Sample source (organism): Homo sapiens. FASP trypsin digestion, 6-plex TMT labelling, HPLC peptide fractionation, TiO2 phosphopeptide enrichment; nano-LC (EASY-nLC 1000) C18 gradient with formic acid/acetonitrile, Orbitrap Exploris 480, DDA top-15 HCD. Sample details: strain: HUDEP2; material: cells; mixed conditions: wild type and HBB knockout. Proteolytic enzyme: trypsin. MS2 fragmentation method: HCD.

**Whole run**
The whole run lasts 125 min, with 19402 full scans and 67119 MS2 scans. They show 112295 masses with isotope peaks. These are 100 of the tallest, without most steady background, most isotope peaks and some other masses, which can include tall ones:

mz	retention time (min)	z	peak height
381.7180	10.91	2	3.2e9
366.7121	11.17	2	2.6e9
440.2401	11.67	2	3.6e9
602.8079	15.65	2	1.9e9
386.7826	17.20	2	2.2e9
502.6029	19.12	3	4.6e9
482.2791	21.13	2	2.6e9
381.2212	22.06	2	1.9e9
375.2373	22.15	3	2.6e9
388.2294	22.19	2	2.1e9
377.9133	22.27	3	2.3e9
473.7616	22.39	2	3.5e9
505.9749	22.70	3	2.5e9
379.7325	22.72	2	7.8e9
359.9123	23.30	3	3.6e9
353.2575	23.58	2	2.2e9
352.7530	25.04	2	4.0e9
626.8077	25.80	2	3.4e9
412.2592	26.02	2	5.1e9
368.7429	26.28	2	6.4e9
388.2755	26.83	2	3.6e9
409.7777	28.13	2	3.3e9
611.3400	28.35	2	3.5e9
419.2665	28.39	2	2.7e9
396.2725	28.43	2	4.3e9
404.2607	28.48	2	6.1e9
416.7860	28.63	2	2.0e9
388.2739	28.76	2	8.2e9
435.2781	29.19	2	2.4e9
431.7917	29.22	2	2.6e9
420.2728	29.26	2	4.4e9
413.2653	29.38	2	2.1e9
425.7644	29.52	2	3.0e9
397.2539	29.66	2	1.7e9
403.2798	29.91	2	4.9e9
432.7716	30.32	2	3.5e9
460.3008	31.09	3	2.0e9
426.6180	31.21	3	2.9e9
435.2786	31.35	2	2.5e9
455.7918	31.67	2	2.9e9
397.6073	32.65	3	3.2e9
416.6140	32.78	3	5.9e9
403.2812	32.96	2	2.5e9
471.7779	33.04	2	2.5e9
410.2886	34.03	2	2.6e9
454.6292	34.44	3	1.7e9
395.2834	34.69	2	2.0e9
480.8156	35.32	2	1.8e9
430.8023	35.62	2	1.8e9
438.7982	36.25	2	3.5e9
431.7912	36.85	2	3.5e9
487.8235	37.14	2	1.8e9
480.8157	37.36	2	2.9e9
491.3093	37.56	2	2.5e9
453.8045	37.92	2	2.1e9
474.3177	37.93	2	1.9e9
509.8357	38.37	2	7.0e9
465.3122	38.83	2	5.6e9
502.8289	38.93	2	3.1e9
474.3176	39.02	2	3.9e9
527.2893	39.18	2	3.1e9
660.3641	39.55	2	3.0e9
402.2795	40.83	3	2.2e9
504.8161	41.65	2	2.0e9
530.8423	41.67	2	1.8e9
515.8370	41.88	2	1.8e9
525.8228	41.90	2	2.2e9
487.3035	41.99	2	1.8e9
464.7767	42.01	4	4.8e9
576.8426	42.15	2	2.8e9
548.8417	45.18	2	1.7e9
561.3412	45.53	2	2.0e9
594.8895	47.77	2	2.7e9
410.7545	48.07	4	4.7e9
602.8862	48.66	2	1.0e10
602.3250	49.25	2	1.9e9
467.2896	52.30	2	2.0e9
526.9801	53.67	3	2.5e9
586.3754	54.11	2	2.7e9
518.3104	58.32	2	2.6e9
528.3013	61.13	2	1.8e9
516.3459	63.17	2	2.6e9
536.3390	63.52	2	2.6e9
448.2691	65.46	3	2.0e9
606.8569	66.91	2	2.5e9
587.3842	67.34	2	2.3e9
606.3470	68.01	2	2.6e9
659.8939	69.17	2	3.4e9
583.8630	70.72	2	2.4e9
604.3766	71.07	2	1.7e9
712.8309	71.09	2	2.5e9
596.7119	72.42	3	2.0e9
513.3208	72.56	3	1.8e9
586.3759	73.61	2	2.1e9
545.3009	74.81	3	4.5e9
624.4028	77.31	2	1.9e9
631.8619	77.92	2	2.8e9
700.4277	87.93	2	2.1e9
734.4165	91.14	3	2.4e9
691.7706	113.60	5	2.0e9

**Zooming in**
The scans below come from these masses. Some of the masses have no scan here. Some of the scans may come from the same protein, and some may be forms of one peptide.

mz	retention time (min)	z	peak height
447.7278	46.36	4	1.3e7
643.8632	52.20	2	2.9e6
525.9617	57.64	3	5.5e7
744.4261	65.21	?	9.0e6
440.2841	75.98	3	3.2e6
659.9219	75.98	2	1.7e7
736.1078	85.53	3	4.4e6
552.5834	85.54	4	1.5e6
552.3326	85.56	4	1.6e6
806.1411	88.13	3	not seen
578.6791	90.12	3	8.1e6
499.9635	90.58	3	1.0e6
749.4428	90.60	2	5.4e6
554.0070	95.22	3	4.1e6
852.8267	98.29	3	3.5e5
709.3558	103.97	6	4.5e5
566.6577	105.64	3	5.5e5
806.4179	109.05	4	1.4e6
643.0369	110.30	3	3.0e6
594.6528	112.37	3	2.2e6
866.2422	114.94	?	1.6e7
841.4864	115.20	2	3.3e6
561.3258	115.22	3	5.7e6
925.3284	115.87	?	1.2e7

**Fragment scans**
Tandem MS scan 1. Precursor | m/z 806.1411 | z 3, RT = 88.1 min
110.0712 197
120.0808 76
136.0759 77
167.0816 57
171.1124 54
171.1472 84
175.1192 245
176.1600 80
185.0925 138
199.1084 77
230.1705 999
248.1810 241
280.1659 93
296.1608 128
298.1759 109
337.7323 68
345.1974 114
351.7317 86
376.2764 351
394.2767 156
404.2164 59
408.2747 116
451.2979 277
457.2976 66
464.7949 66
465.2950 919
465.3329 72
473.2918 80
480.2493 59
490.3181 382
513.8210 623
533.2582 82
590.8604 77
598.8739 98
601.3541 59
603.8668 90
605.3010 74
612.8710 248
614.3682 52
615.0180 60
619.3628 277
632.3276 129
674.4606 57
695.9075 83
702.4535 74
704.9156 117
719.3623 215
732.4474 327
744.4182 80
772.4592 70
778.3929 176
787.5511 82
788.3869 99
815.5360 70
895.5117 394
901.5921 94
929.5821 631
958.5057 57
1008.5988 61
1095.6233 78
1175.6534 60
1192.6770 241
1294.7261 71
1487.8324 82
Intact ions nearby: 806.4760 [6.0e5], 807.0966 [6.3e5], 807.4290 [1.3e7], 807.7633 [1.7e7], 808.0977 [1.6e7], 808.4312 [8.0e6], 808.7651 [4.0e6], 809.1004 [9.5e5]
Ions assigned: cleaved tag at 230.1705 | b4(2+) at 465.2950 | b4 at 929.5821 | b5(2+) at 513.8210 | y5 at 895.5117 | y2 at 490.3181 | y1 at 376.2764 | y4 at 732.4474 | y3 at 619.3628 | b7(2+) at 612.8710 | y8 at 1192.6770 | internal-PS at 185.0925 | internal-PPT at 296.1608 | b9(2+) at 704.9156 | b3(2+) at 408.2747 | b1 at 345.1974 | internal-PSI at 298.1759 | a4 at 901.5921 | internal-PSI-H2O at 280.1659 | b7-H2O(2+) at 603.8668 | b2(2+) at 351.7317 | b9-H2O(2+) at 695.9075 | a3 at 787.5511 | y11 at 1487.8324 | y2-NH3 at 473.2918 | y11(2+) at 744.4182 | y7 at 1095.6233 | immonium Y at 136.0759 | internal-PT at 199.1084 | b2 at 702.4535 | b3 at 815.5360 | y6 at 1008.5988 | y8-NH3 at 1175.6534 | internal-PPTPS at 480.2493 | y3-H2O at 601.3541 | a2 at 674.4606 | internal-PS-H2O at 167.0816 | internal-PT-CO at 171.1124
Shortlist:
* [TMT6plex]-DK[TMT6plex]LNPPTPSIYLENK[TMT6plex] (confident, 99%)

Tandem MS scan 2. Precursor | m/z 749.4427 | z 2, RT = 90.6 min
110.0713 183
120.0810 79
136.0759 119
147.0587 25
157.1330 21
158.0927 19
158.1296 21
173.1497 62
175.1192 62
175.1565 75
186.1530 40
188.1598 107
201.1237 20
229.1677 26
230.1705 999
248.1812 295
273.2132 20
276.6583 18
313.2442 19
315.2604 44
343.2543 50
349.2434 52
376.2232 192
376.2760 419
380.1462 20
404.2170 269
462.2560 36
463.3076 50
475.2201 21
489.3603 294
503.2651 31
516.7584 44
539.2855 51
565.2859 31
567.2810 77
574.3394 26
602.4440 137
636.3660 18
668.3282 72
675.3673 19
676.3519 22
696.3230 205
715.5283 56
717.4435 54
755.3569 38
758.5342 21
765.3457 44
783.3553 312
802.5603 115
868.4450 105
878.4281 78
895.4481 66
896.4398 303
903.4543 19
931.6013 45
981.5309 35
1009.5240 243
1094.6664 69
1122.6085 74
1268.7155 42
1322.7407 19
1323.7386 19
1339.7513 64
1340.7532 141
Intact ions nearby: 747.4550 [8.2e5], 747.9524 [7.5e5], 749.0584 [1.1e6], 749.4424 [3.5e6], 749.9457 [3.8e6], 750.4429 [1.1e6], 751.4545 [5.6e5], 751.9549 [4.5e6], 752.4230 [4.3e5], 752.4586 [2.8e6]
Ions assigned: cleaved tag at 230.1705 | y1 at 376.2760 | b4 at 783.3553 | b5 at 896.4398 | y2 at 489.3603 | b1 at 404.2170 | b6 at 1009.5240 | b3 at 696.3230 | a1 at 376.2232 | y3 at 602.4440 | immonium Y at 136.0759 | y5 at 802.5603 | a5 at 868.4450 | b5-H2O at 878.4281 | b2 at 567.2810 | b7 at 1122.6085 | a3 at 668.3282 | y7 at 1094.6664 | y4 at 715.5283 | a2 at 539.2855 | y6 at 931.6013 | b4-H2O at 765.3457 | a4 at 755.3569 | a6 at 981.5309 | internal-SL at 201.1237 | internal-YES at 380.1462
Shortlist:
* [+229.1629]-C[+71.0371]YESLILK[+229.1629] (fairly confident, 90%)

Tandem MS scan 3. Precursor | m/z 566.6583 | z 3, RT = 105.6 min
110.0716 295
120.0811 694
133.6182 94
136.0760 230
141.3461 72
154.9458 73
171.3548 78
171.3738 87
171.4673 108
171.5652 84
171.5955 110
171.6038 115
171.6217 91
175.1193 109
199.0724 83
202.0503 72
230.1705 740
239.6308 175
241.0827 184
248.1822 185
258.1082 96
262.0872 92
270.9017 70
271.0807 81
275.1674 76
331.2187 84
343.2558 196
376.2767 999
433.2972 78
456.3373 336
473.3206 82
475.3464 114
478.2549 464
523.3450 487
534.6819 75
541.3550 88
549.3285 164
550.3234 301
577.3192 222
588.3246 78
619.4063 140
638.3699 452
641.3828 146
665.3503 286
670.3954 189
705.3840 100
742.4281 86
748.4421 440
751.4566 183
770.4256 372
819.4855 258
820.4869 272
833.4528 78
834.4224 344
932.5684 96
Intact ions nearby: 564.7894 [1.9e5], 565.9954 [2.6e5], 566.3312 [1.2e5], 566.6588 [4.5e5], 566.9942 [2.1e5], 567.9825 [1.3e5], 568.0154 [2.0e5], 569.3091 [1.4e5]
Ions assigned: y1 at 376.2767 | cleaved tag at 230.1705 | immonium F at 120.0811 | y2 at 523.3450 | b2 at 478.2549 | y3 at 638.3699 | b5-CH4SO at 770.4256 | b5 at 834.4224 | b3 at 577.3192 | y4 at 751.4566 | a3 at 549.3285 | b4-CH4SO at 641.3828 | b4 at 705.3840 | b1 at 331.2187
Shortlist:
* [TMT6plex]-TM[Oxidation]VQELLDFK[TMT6plex] (confident, 99%)

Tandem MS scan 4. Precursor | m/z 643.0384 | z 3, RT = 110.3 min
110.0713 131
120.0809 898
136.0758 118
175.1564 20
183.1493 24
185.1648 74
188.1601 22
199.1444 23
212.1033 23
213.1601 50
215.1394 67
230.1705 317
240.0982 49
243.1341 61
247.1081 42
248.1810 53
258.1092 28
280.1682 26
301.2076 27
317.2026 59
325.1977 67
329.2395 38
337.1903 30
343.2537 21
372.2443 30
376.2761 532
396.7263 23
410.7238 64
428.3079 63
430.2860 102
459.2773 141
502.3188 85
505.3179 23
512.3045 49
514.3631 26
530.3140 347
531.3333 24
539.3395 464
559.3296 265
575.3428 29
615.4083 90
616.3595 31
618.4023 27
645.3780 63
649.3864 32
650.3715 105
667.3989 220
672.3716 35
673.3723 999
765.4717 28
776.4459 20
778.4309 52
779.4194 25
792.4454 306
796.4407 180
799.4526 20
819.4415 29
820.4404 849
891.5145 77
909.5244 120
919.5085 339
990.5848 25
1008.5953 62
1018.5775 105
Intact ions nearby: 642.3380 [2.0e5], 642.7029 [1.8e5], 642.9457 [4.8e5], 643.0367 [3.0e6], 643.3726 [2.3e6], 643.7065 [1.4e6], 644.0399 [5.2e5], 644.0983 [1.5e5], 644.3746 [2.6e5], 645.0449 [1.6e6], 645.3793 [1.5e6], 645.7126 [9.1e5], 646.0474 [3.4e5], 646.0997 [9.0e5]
Ions assigned: b4 at 673.3723 | immonium F at 120.0809 | b5 at 820.4404 | y1 at 376.2761 | y2 at 539.3395 | b6 at 919.5085 | cleaved tag at 230.1705 | a5 at 792.4454 | b3 at 559.3296 | y3 at 667.3989 | y4 at 796.4407 | y5 at 909.5244 | immonium Y at 136.0758 | b7 at 1018.5775 | y3-NH3 at 650.3715 | b2 at 430.2860 | y5-H2O at 891.5145 | internal-VL-CO at 185.1648 | internal-LE-CO at 215.1394 | a4 at 645.3780 | y6 at 1008.5953 | internal-LE at 243.1341 | b1 at 317.2026 | y4-H2O at 778.4309 | internal-VL at 213.1601 | internal-EQ-H2O at 240.0982 | y3-H2O at 649.3864 | internal-EQ at 258.1092 | y6-H2O at 990.5848 | y4-NH3 at 779.4194 | a3 at 531.3333 | internal-VV at 199.1444
Shortlist:
* [TMT6plex]-SLENFVVLEQYK[TMT6plex] (confident, 99%)

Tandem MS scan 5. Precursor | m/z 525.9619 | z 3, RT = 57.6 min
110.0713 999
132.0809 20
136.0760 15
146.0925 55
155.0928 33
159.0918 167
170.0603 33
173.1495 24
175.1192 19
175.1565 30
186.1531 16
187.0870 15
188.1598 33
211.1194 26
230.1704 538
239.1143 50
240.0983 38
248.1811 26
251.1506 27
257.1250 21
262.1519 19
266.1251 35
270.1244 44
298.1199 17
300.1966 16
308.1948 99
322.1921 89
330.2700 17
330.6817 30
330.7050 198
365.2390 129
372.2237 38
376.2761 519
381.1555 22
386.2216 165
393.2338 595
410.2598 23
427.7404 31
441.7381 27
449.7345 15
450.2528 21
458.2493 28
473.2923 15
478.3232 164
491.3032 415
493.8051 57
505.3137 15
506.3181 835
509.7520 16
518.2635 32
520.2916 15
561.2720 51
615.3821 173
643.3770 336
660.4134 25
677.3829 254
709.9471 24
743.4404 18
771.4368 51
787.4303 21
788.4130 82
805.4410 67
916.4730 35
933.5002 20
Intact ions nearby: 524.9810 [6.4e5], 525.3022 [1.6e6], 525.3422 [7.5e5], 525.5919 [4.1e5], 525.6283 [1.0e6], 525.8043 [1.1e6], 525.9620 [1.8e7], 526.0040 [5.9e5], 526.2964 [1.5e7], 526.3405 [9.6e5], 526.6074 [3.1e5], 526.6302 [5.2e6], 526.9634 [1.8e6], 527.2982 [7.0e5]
Ions assigned: immonium H at 110.0713 | b2 at 506.3181 | b1 at 393.2338 | cleaved tag at 230.1704 | y1 at 376.2761 | y2 at 491.3032 | b3 at 643.3770 | y3 at 677.3829 | a3 at 615.3821 | immonium W at 159.0918 | b4(2+) at 386.2216 | a2 at 478.3232 | a1 at 365.2390 | b3(2+) at 322.1921 | y4-NH3 at 788.4130 | y4 at 805.4410 | b4 at 771.4368 | internal-HQ at 266.1251 | y5-NH3 at 916.4730 | y3-NH3(2+) at 330.6817 | y5-H2O(2+) at 458.2493 | b5-NH3(2+) at 441.7381 | internal-LH at 251.1506 | b5(2+) at 450.2528 | internal-QQ at 257.1250 | y4-H2O at 787.4303 | y5 at 933.5002 | a4 at 743.4404 | precursor-NH3(3+) at 520.2916 | y2-H2O at 473.2923 | immonium Y at 136.0760
Shortlist:
* [TMT6plex]-YLHQQWDK[TMT6plex] (confident, 99%)

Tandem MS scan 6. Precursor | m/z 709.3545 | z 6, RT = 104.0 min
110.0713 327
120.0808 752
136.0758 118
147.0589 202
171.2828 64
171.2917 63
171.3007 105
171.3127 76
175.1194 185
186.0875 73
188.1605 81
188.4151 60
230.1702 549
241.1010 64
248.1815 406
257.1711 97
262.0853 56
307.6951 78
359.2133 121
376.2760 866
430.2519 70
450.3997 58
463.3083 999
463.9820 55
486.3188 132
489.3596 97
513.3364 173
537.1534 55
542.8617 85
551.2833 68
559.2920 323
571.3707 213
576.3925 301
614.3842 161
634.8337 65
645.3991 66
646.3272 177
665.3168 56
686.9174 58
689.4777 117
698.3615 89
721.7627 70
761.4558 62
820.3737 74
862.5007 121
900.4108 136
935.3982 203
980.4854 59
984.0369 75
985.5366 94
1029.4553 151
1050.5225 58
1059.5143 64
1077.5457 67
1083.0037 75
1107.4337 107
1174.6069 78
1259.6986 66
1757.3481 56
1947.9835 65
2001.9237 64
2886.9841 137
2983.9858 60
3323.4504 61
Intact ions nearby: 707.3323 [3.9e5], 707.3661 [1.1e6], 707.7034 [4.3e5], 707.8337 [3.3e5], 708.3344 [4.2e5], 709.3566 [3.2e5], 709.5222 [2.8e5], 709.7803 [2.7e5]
Ions assigned: no ion series assigned
Shortlist: unknown

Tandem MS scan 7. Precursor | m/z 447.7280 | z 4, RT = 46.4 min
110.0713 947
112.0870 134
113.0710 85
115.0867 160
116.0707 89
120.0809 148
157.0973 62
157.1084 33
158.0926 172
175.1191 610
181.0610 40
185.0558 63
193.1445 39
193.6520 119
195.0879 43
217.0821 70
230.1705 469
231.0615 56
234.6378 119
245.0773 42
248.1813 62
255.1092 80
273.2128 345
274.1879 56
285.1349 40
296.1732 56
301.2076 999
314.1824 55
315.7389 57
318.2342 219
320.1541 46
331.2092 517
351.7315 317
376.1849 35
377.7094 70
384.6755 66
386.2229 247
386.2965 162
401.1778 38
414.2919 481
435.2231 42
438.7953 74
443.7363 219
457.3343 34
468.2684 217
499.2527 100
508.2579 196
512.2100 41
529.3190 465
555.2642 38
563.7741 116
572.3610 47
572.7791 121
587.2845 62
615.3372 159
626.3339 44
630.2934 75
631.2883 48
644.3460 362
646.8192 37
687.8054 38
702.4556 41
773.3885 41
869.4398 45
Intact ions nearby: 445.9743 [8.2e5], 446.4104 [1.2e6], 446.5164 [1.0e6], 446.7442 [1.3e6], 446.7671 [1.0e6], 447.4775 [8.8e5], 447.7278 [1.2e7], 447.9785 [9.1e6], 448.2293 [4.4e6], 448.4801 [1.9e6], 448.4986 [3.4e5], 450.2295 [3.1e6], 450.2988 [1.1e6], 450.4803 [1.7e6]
Ions assigned: b1 at 301.2076 | immonium H at 110.0713 | y1 at 175.1191 | y3 at 331.2092 | b2 at 414.2919 | cleaved tag at 230.1705 | b3 at 529.3190 | b4 at 644.3460 | a1 at 273.2128 | y6(2+) at 386.2229 | y7(2+) at 443.7363 | y4 at 468.2684 | y8(2+) at 508.2579 | y1-NH3 at 158.0926 | a2 at 386.2965 | y5 at 615.3372 | immonium F at 120.0809 | immonium R-NH3 at 112.0870 | y9(2+) at 572.7791 | y4(2+) at 234.6378 | y9-H2O(2+) at 563.7741 | y8-H2O(2+) at 499.2527 | y10(2+) at 630.2934 | y6-NH3(2+) at 377.7094 | internal-DE-CO at 217.0821 | b8(2+) at 587.2845 | internal-GV at 157.0973 | internal-DD at 231.0615 | y2 at 274.1879 | y3-NH3 at 314.1824 | y7-NH3 at 869.4398 | b4-H2O at 626.3339 | internal-HG at 195.0879 | y7-NH3(2+) at 435.2231 | internal-DE at 245.0773 | b5 at 773.3885 | internal-FH at 285.1349 | y11(2+) at 687.8054 | internal-EDR at 401.1778 | y1-H2O at 157.1084
Shortlist:
* [TMT6plex]-AIDDEEDRFHGVR (confident, 99%)

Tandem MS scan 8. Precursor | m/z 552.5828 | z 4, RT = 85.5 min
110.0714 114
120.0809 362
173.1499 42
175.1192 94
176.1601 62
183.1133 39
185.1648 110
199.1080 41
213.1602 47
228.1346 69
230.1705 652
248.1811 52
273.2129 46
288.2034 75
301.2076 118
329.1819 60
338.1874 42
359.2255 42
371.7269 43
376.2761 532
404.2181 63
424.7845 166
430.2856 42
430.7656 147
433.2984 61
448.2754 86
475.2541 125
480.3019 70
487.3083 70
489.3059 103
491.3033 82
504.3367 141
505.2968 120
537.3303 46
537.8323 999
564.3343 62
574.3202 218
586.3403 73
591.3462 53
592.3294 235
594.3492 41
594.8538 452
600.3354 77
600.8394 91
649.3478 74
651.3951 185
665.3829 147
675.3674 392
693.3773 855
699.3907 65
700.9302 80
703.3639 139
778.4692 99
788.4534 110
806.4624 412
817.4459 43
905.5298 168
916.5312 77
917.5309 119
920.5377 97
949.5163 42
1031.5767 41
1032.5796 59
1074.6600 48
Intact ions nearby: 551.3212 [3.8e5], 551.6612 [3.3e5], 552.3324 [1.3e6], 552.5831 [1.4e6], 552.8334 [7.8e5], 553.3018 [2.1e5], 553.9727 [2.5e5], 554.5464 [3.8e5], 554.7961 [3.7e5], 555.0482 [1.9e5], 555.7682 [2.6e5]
Ions assigned: y5(2+) at 537.8323 | b5 at 693.3773 | cleaved tag at 230.1705 | y1 at 376.2761 | y6(2+) at 594.8538 | b6 at 806.4624 | b5-H2O at 675.3674 | immonium F at 120.0809 | b4 at 592.3294 | b4-H2O at 574.3202 | y7(2+) at 651.3951 | b7 at 905.5298 | y3(2+) at 424.7845 | a5 at 665.3829 | b3 at 505.2968 | b1 at 301.2076 | internal-IV-CO at 185.1648 | b6-H2O at 788.4534 | y4(2+) at 489.3059 | a6 at 778.4692 | b2 at 448.2754 | y2 at 491.3033 | y8(2+) at 700.9302 | y6-NH3(2+) at 586.3403 | internal-EK[TMT6plex] at 487.3083 | y4-H2O(2+) at 480.3019 | internal-IN at 228.1346 | internal-PEK[TMT6plex]D at 699.3907 | a4 at 564.3343 | y5 at 1074.6600 | internal-IV at 213.1602 | a1 at 273.2129
Shortlist:
* [TMT6plex]-AFGSTIVINPEK[TMT6plex]DK[TMT6plex] selected as M+1 (confident, 99%)

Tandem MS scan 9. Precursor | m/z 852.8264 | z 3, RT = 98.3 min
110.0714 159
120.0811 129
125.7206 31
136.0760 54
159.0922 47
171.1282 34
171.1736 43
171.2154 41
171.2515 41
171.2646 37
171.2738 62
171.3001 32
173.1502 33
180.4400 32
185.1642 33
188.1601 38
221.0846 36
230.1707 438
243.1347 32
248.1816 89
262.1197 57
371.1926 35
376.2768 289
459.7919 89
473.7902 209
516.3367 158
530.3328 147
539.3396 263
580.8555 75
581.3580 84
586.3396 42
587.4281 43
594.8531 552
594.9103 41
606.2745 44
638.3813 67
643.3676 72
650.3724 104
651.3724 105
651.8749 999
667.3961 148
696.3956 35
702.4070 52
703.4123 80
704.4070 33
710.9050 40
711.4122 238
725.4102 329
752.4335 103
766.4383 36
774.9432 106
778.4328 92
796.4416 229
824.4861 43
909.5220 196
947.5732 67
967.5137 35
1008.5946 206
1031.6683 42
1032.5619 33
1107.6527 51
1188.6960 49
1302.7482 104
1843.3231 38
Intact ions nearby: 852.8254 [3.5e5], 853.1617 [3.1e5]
Ions assigned: b8(2+) at 651.8749 | b7(2+) at 594.8531 | cleaved tag at 230.1707 | b9(2+) at 725.4102 | y1 at 376.2768 | y2 at 539.3396 | y4 at 796.4416 | b5(2+) at 473.7902 | y6 at 1008.5946 | y5 at 909.5220 | y3 at 667.3961 | b6(2+) at 530.3328 | immonium F at 120.0811 | b10(2+) at 774.9432 | b8 at 1302.7482 | y3-NH3 at 650.3724 | y4-H2O at 778.4328 | b8-NH3(2+) at 643.3676 | internal-NF at 262.1197 | immonium Y at 136.0760 | y7 at 1107.6527 | b7 at 1188.6960 | b1 at 587.4281 | b7-NH3(2+) at 586.3396 | internal-LEQ at 371.1926 | internal-LE at 243.1347
Shortlist:
* [TMT6plex]-K[TMT6plex]TSGNLENFVVLEQYK[TMT6plex] (confident, 99%)

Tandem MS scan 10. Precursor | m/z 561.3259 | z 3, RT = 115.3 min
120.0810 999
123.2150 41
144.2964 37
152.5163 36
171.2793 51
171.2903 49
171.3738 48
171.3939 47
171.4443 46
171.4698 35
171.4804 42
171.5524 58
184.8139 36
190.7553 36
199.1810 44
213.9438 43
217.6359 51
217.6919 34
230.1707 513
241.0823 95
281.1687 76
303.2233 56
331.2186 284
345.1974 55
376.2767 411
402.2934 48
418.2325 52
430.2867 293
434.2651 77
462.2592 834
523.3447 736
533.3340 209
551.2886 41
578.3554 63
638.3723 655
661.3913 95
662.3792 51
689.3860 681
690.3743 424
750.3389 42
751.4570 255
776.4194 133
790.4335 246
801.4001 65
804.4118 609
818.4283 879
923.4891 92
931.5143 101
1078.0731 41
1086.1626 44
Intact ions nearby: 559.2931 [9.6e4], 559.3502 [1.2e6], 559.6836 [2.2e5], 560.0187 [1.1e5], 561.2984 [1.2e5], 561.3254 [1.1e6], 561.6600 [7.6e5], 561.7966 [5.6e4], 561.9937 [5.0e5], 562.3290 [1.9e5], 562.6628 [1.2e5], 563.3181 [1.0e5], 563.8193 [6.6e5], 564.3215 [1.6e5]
Against scan 3, this peptide measures about 16.00 Da lighter. Recurring here: scan 3's b1, y1, y2, y3 and y4. Moved by the same mass: scan 3's b2 to 462.2592, b4 to 689.3860, b5 to 818.4283.
Ions assigned: immonium F at 120.0810 | b5 at 818.4283 | b2 at 462.2592 | y2 at 523.3447 | b4 at 689.3860 | y3 at 638.3723 | cleaved tag at 230.1707 | y1 at 376.2767 | b1 at 331.2186 | y4 at 751.4570 | a5 at 790.4335 | a3 at 533.3340 | b6 at 931.5143 | a4 at 661.3913 | a2 at 434.2651 | b5-NH3 at 801.4001 | a1 at 303.2233
Shortlist:
* [TMT6plex]-TMVQELLDFK[TMT6plex] (confident, 99%)

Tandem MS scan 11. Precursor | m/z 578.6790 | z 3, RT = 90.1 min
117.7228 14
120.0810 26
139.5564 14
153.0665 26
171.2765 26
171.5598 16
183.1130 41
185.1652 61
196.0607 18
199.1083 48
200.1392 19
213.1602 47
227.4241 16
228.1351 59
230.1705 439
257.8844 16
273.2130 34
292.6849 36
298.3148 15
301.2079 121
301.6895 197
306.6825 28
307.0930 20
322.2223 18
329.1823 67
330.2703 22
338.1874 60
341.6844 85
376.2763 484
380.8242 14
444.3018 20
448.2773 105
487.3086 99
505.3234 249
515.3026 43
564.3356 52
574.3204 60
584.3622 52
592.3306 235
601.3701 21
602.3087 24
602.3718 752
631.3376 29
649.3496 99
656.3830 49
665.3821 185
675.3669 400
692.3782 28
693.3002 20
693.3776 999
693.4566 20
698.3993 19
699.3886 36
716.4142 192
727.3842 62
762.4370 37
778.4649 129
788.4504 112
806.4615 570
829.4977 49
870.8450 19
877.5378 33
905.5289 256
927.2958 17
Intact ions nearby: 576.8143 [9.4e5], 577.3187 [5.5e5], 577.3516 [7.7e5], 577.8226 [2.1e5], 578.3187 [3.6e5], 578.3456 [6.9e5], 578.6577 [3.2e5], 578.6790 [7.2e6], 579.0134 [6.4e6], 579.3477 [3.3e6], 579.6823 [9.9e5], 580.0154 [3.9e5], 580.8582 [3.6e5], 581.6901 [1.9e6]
Ions assigned: b5 at 693.3776 | y3 at 602.3718 | b6 at 806.4615 | y1 at 376.2763 | cleaved tag at 230.1705 | b5-H2O at 675.3669 | b7 at 905.5289 | y2 at 505.3234 | b4 at 592.3306 | y3(2+) at 301.6895 | y4 at 716.4142 | a5 at 665.3821 | a6 at 778.4649 | b1 at 301.2079 | b6-H2O at 788.4504 | b2 at 448.2773 | y2-H2O at 487.3086 | internal-IV-CO at 185.1652 | b4-H2O at 574.3204 | internal-IN at 228.1351 | a4 at 564.3356 | y3-H2O at 584.3622 | y5 at 829.4977 | internal-IV at 213.1602 | y4-NH3 at 699.3886 | y3-H2O(2+) at 292.6849 | a1 at 273.2130 | a7 at 877.5378 | immonium F at 120.0810 | internal-IN-CO at 200.1392 | y4-H2O at 698.3993
Shortlist:
* [TMT6plex]-AFGSTIVINPEK[TMT6plex] (confident, 99%)

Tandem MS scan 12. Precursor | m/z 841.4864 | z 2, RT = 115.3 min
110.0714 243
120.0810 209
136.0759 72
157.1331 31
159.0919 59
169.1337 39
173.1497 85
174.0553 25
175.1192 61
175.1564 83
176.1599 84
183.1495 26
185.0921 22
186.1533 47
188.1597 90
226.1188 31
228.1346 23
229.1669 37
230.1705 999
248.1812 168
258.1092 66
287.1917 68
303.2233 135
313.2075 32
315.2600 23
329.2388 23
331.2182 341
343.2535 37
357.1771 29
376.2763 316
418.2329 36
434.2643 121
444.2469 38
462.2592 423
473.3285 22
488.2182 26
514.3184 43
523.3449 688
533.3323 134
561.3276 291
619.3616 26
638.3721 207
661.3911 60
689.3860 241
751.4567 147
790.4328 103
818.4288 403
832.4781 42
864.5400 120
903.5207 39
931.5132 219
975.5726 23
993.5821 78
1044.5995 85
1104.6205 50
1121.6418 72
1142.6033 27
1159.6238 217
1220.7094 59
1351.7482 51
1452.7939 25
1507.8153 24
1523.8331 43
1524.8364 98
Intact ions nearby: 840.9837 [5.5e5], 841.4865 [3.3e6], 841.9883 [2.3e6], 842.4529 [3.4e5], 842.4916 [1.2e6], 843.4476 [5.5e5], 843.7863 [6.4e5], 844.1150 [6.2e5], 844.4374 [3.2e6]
The same neutral mass as scan 10, in a different charge state and at about the same time. The peaks in common include that scan's b2, b4, b5, b6, y1, y2, y3 and y4.
Ions assigned: cleaved tag at 230.1705 | y2 at 523.3449 | b2 at 462.2592 | b5 at 818.4288 | b1 at 331.2182 | y1 at 376.2763 | b3 at 561.3276 | b4 at 689.3860 | b6 at 931.5132 | b8 at 1159.6238 | immonium F at 120.0810 | y3 at 638.3721 | y4 at 751.4567 | a1 at 303.2233 | a3 at 533.3323 | a2 at 434.2643 | y5 at 864.5400 | a5 at 790.4328 | b7 at 1044.5995 | y6 at 993.5821 | y7 at 1121.6418 | internal-QE at 258.1092 | a4 at 661.3911 | y8 at 1220.7094 | y9 at 1351.7482 | y7-NH3 at 1104.6205 | precursor-H2O(2+) at 832.4781 | a6 at 903.5207 | b2-H2O at 444.2469 | internal-VQE at 357.1771 | b8-NH3 at 1142.6033 | internal-MVQE at 488.2182 | internal-VQ at 228.1346 | y6-H2O at 975.5726
Shortlist:
* [TMT6plex]-TMVQELLDFK[TMT6plex] (confident, 99%)

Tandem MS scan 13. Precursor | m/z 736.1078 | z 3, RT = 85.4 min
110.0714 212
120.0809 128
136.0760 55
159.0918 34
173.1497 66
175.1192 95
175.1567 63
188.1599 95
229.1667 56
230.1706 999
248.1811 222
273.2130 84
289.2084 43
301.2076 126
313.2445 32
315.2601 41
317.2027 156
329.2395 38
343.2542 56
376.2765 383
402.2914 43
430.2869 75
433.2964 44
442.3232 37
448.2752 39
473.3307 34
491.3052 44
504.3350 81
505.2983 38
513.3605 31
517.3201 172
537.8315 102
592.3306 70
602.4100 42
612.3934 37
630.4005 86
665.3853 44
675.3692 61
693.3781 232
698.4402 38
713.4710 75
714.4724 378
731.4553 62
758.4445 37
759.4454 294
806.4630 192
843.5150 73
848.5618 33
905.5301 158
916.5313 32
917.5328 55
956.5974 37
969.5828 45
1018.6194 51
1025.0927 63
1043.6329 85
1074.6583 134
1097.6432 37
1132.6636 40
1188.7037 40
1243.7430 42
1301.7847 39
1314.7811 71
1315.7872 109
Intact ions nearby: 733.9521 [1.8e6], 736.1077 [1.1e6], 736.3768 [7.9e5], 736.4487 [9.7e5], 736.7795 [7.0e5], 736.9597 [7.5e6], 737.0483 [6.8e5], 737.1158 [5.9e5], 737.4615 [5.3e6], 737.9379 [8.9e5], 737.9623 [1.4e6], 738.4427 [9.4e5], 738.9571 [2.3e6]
Against scan 11, the neutral mass is about 472.29 Da heavier. Shared peaks include scan 11's b1, b2, b4, b5, b6, b7 and y1. Shifted by that mass, divided by the ion's charge: scan 11's y3 to 1074.6583 (y5 here), y3(2+) to 537.8315 (y5(2+) here), y4 to 1188.7037 (y6 here), y5 to 1301.7847 (y7 here).
Ions assigned: cleaved tag at 230.1706 | y1 at 376.2765 | b5 at 693.3781 | b6 at 806.4630 | b7 at 905.5301 | y5 at 1074.6583 | immonium F at 120.0809 | b1 at 301.2076 | y5(2+) at 537.8315 | a1 at 273.2130 | b4 at 592.3306 | b5-H2O at 675.3692 | b8 at 1018.6194 | a5 at 665.3853 | y2 at 491.3052 | b9 at 1132.6636 | y6 at 1188.7037 | b2 at 448.2752 | y7 at 1301.7847 | b3 at 505.2983 | y3 at 848.5618
Shortlist:
* [TMT6plex]-AFGSTIVINPEK[TMT6plex]DK[TMT6plex] (confident, 99%)
Probable second peptide in the scan: [TMT6plex]-SISLEPLQK[TMT6plex] [z=2] - b2 at 430.2869 | y2 at 504.3350 | b3 at 517.3201 | b4 at 630.4005 | y4 at 714.4724 | b5 at 759.4454 | y5 at 843.5150 | y6 at 956.5974 | b7 at 969.5828 | y7 at 1043.6329 | b8 at 1097.6432

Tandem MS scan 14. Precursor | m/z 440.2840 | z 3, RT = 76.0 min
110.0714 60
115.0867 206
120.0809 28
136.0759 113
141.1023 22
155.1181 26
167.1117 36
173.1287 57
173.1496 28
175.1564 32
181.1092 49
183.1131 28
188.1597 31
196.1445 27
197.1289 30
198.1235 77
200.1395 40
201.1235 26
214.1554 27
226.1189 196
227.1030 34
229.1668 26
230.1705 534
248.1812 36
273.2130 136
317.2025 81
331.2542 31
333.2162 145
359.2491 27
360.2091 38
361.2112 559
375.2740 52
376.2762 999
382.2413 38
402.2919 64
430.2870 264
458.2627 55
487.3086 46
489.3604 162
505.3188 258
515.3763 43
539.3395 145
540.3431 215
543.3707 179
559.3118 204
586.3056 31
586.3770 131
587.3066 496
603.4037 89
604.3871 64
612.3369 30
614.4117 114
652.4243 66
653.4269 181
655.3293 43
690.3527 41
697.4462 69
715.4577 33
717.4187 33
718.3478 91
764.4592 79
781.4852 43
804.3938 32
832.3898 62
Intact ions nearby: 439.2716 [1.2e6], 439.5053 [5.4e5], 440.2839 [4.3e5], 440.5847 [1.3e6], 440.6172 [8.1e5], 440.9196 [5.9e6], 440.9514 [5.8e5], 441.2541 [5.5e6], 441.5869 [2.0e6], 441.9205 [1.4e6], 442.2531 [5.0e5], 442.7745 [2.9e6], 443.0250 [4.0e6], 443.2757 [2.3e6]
Ions assigned: y1 at 376.2762 | cleaved tag at 230.1705 | b2 at 430.2870 | y2 at 505.3188 | b3 at 543.3707 | y3-H2O at 586.3770 | b4 at 614.4117 | b1 at 317.2025 | b5-H2O at 697.4462 | y3 at 604.3871 | a2 at 402.2919 | y2-H2O at 487.3086 | a3 at 515.3763 | b5 at 715.4577 | y1-NH3 at 359.2491
Shortlist:
* [TMT6plex]-SLIATVEK[TMT6plex] (confident, 99%)

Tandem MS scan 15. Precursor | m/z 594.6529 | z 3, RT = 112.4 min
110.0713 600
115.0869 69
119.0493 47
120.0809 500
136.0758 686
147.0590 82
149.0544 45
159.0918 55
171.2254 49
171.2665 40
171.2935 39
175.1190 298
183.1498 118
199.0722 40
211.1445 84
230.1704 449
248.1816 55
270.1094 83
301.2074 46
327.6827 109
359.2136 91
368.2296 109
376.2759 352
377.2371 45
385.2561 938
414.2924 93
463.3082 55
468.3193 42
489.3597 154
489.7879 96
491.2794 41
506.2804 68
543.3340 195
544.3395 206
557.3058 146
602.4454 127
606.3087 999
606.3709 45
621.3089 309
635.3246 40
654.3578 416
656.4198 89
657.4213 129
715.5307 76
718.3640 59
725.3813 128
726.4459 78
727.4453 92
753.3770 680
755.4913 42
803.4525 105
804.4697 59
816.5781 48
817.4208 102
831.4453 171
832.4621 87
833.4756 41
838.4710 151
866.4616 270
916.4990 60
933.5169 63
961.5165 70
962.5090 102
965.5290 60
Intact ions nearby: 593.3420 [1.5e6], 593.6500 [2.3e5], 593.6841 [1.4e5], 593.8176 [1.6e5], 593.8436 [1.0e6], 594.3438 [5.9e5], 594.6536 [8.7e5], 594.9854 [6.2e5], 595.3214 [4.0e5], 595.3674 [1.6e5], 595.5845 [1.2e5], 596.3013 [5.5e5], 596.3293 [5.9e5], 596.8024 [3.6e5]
Ions assigned: b4 at 606.3087 | y3 at 385.2561 | immonium Y at 136.0758 | b5 at 753.3770 | immonium F at 120.0809 | cleaved tag at 230.1704 | y6 at 654.3578 | y1 at 175.1190 | b6 at 866.4616 | a6 at 838.4710 | y5 at 557.3058 | a5 at 725.3813 | internal-PL-CO at 183.1498 | y6(2+) at 327.6827 | y3-NH3 at 368.2296 | y7 at 817.4208 | internal-PL at 211.1445 | internal-PGD at 270.1094 | y9-H2O(2+) at 506.2804 | b7 at 965.5290 | b1 at 377.2371 | b3 at 491.2794
Shortlist:
* [TMT6plex]-FGGDFLVYPGDPLR (confident, 99%)

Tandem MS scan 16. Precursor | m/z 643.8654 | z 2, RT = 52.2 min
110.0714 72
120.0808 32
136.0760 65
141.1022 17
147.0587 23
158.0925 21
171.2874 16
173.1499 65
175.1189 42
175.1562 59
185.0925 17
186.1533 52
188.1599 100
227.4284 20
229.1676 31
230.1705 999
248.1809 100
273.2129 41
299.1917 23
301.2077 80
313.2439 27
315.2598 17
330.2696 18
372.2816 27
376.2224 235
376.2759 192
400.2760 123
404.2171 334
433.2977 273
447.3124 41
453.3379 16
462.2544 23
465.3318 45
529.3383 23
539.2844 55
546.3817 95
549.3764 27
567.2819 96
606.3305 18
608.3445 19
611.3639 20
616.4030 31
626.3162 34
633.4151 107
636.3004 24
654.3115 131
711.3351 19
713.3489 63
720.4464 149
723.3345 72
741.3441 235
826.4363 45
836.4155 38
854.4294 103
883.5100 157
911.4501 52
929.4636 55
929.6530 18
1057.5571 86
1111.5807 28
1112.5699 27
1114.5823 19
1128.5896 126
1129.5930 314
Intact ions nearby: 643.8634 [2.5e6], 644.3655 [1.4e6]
Ions assigned: cleaved tag at 230.1705 | b1 at 404.2171 | y2 at 433.2977 | b4 at 741.3441 | a1 at 376.2224 | y1 at 376.2759 | y6 at 883.5100 | y5 at 720.4464 | b3 at 654.3115 | y4 at 633.4151 | b5 at 854.4294 | b2 at 567.2819 | y3 at 546.3817 | b4-H2O at 723.3345 | immonium Y at 136.0760 | a4 at 713.3489 | a2 at 539.2844 | b6 at 911.4501 | a5 at 826.4363 | b5-H2O at 836.4155 | a3 at 626.3162 | b3-H2O at 636.3004
Shortlist:
* [+229.1629]-C[+71.0371]YSSIGK[+229.1629] (fairly confident, 90%)

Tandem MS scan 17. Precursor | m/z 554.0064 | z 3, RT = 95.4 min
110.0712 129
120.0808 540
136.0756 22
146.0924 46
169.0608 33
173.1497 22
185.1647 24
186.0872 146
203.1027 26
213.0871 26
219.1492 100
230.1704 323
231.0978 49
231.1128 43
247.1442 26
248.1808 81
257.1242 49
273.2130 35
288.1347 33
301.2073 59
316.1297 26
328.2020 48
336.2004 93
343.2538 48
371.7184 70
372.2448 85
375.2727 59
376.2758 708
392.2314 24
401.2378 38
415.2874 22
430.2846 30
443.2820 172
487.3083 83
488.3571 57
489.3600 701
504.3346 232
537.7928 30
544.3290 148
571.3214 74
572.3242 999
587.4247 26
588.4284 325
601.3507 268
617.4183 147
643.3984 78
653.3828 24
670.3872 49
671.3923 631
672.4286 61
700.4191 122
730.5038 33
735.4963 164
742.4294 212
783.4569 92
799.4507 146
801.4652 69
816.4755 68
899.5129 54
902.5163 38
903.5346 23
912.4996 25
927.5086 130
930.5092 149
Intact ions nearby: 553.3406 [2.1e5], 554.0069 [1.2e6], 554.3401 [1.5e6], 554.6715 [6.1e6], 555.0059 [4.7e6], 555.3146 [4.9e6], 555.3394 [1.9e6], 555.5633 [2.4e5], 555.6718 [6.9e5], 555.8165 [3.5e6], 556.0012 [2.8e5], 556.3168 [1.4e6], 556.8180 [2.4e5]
Ions assigned: y1 at 376.2758 | cleaved tag at 230.1704 | b4 at 601.3507 | y2 at 504.3346 | b7 at 930.5092 | b3 at 544.3290 | y3 at 617.4183 | b5 at 700.4191 | b6-H2O at 783.4569 | y2-NH3 at 487.3083 | b6 at 801.4652 | a5 at 672.4286 | b1 at 343.2538 | a7 at 902.5163 | y4 at 730.5038 | b2 at 430.2846 | b7-H2O at 912.4996
Shortlist:
* [TMT6plex]-LSNGVTEILQK[TMT6plex] (confident, 99%)

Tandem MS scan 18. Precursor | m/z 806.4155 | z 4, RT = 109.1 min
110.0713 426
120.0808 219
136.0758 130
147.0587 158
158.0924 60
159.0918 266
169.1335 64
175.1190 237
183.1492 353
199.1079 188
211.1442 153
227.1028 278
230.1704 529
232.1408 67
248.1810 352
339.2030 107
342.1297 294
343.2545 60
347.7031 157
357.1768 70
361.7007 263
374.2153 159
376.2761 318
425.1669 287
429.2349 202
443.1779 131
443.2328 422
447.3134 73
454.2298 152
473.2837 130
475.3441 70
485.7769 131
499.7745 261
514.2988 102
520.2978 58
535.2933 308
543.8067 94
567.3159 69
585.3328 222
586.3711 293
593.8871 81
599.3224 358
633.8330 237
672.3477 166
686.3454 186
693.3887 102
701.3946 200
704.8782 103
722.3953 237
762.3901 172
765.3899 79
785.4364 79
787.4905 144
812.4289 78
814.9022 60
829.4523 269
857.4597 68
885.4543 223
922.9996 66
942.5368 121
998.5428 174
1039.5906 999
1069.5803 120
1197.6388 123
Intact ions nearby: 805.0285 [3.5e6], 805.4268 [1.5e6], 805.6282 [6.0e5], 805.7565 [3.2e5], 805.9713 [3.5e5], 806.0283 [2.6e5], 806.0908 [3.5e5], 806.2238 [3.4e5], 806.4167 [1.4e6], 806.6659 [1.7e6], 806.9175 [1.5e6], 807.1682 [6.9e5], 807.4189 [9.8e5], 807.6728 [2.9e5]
Ions assigned: y10 at 1039.5906 | cleaved tag at 230.1704 | immonium H at 110.0713 | b5(2+) at 443.2328 | b8(2+) at 599.3224 | internal-IP-CO at 183.1492 | b7(2+) at 535.2933 | internal-PED at 342.1297 | y6 at 586.3711 | internal-PE at 227.1028 | y8 at 829.4523 | immonium W at 159.0918 | b4(2+) at 361.7007 | b6(2+) at 499.7745 | b4 at 722.3953 | y1 at 175.1190 | b5 at 885.4543 | b3 at 585.3328 | immonium F at 120.0808 | y7 at 701.3946 | internal-PE-CO at 199.1079 | b9(2+) at 686.3454 | b6 at 998.5428 | y4 at 374.2153 | internal-IP at 211.1442 | internal-PLQD at 454.2298 | internal-PEDT at 443.1779 | immonium Y at 136.0758 | y5 at 473.2837 | b8 at 1197.6388 | y9 at 942.5368 | b7 at 1069.5803 | internal-PLQ at 339.2030 | b2 at 514.2988 | y8-NH3 at 812.4289 | internal-LQD at 357.1768 | internal-PLQDL at 567.3159 | a5 at 857.4597 | y2 at 232.1408 | y1-NH3 at 158.0924 | b11(2+) at 814.9022 | y10(2+) at 520.2978
Shortlist:
* [+229.1629]-FHAHYIAQC[+71.0371]WAPEDTIPLQDLVAAGR (fairly confident, 90%)

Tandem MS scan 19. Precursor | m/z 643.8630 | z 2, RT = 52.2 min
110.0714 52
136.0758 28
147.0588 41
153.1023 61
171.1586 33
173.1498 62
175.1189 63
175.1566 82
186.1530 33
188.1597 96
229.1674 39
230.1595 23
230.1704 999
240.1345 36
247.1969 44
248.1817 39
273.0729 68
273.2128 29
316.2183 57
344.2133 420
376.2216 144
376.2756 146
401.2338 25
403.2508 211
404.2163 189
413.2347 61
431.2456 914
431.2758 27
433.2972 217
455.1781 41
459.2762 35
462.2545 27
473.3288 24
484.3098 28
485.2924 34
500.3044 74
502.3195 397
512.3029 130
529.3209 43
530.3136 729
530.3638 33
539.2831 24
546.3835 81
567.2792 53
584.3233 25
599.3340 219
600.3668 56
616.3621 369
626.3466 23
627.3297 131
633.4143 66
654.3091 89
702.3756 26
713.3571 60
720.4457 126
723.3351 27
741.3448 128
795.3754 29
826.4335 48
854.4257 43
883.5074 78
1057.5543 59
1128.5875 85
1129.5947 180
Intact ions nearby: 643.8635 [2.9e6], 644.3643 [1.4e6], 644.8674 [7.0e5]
Same precursor as scan 16 and at about the same time. The peaks in common include that scan's b4, b5, y1, y2, y3, y4, y5 and y6.
Ions assigned: cleaved tag at 230.1704 | y2 at 433.2972 | b1 at 404.2163 | y1 at 376.2756 | a1 at 376.2216 | b4 at 741.3448 | y5 at 720.4457 | b3 at 654.3091 | y3 at 546.3835 | y6 at 883.5074 | y4 at 633.4143 | b2 at 567.2792 | a5 at 826.4335 | b5 at 854.4257 | immonium Y at 136.0758 | b4-H2O at 723.3351 | a2 at 539.2831
Shortlist:
* [+229.1629]-C[+71.0371]YSSIGK[+229.1629] (fairly confident, 90%)

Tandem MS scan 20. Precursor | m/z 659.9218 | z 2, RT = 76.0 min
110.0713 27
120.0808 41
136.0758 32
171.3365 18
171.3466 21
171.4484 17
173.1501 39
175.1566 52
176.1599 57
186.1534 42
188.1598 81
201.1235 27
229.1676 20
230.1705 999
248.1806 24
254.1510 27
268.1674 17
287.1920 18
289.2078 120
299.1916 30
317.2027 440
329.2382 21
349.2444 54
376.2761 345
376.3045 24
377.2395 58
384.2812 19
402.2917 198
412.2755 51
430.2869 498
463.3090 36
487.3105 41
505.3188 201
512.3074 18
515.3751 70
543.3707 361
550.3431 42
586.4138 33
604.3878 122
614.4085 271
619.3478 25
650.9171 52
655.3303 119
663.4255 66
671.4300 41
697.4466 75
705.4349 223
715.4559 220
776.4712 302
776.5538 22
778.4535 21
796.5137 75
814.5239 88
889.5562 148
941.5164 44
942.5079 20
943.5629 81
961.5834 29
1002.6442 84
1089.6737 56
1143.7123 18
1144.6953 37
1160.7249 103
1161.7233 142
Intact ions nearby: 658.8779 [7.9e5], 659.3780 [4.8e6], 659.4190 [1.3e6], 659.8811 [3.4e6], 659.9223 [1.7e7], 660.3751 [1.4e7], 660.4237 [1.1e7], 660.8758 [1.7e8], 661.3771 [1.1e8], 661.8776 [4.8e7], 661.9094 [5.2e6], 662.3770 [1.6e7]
The same neutral mass as scan 14, in a different charge state and at about the same time. Shared peaks include that scan's b1, b2, b3, b4, b5, y1, y2 and y3.
Ions assigned: cleaved tag at 230.1705 | b2 at 430.2869 | b1 at 317.2027 | b3 at 543.3707 | y1 at 376.2761 | y5 at 776.4712 | b4 at 614.4085 | y4 at 705.4349 | b5 at 715.4559 | y2 at 505.3188 | a2 at 402.2917 | y6 at 889.5562 | y3 at 604.3878 | a1 at 289.2078 | b6 at 814.5239 | y7 at 1002.6442 | b7 at 943.5629 | b6-H2O at 796.5137 | b5-H2O at 697.4466 | a3 at 515.3751 | precursor-H2O(2+) at 650.9171 | b2-H2O at 412.2755 | y2-H2O at 487.3105 | a4 at 586.4138 | internal-TV at 201.1235
Shortlist:
* [TMT6plex]-SLIATVEK[TMT6plex] (confident, 99%)

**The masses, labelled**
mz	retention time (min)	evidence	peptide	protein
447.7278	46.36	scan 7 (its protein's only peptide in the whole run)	[TMT6plex]-AIDDEEDRFHGVR	CARD8 (rests on one peptide)
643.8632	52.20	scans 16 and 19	[+229.1629]-C[+71.0371]YSSIGK[+229.1629]	KDM6A (or a close relative)
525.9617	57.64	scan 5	[TMT6plex]-YLHQQWDK[TMT6plex]	DDA1
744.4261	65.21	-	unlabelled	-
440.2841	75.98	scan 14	[TMT6plex]-SLIATVEK[TMT6plex]	CUL4B
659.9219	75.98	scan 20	[TMT6plex]-SLIATVEK[TMT6plex]	CUL4B
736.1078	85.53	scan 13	[TMT6plex]-AFGSTIVINPEK[TMT6plex]DK[TMT6plex]	CUL4B
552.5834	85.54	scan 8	[TMT6plex]-AFGSTIVINPEK[TMT6plex]DK[TMT6plex] selected as M+1	CUL4B
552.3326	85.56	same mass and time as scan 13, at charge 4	[TMT6plex]-AFGSTIVINPEK[TMT6plex]DK[TMT6plex]	CUL4B
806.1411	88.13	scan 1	[TMT6plex]-DK[TMT6plex]LNPPTPSIYLENK[TMT6plex]	KDM6A (or a close relative)
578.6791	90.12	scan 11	[TMT6plex]-AFGSTIVINPEK[TMT6plex]	CUL4B
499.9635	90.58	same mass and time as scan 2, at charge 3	[+229.1629]-C[+71.0371]YESLILK[+229.1629]	KDM6A (or a close relative)
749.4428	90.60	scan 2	[+229.1629]-C[+71.0371]YESLILK[+229.1629]	KDM6A (or a close relative)
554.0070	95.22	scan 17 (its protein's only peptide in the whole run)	[TMT6plex]-LSNGVTEILQK[TMT6plex]	VPS41 (rests on one peptide)
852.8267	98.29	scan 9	[TMT6plex]-K[TMT6plex]TSGNLENFVVLEQYK[TMT6plex]	KDM6A
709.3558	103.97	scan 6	unlabelled	-
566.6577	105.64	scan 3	[TMT6plex]-TM[Oxidation]VQELLDFK[TMT6plex]	CUL4B
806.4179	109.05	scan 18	[+229.1629]-FHAHYIAQC[+71.0371]WAPEDTIPLQDLVAAGR	TSEN34
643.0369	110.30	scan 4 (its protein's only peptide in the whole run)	[TMT6plex]-SLENFVVLEQYK[TMT6plex]	UTY (rests on one peptide)
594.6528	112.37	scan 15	[TMT6plex]-FGGDFLVYPGDPLR	TSEN34
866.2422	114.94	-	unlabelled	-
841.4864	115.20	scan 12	[TMT6plex]-TMVQELLDFK[TMT6plex]	CUL4B
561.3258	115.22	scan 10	[TMT6plex]-TMVQELLDFK[TMT6plex]	CUL4B
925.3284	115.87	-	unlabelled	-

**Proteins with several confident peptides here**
- Scans 1, 2, 9, 16 and 19: 4 peptides of Lysine-specific demethylase 6A (KDM6A, O15550). These scans cover residues 79-86, 293-299, 934-948 and 1364-1379 of its 1401 residues. 3 of the peptides could also come from a close relative.
- Scans 3, 8, 10, 11, 12, 13, 14 and 20: 4 peptides of Cullin-4B (CUL4B, Q13620). These scans cover residues 439-446 and 500-523 of its 913 residues.
- Scans 15 and 18: 2 peptides of tRNA-splicing endonuclease subunit Sen34 (TSEN34, Q9BSV6). These scans cover residues 240-279 of its 310 residues.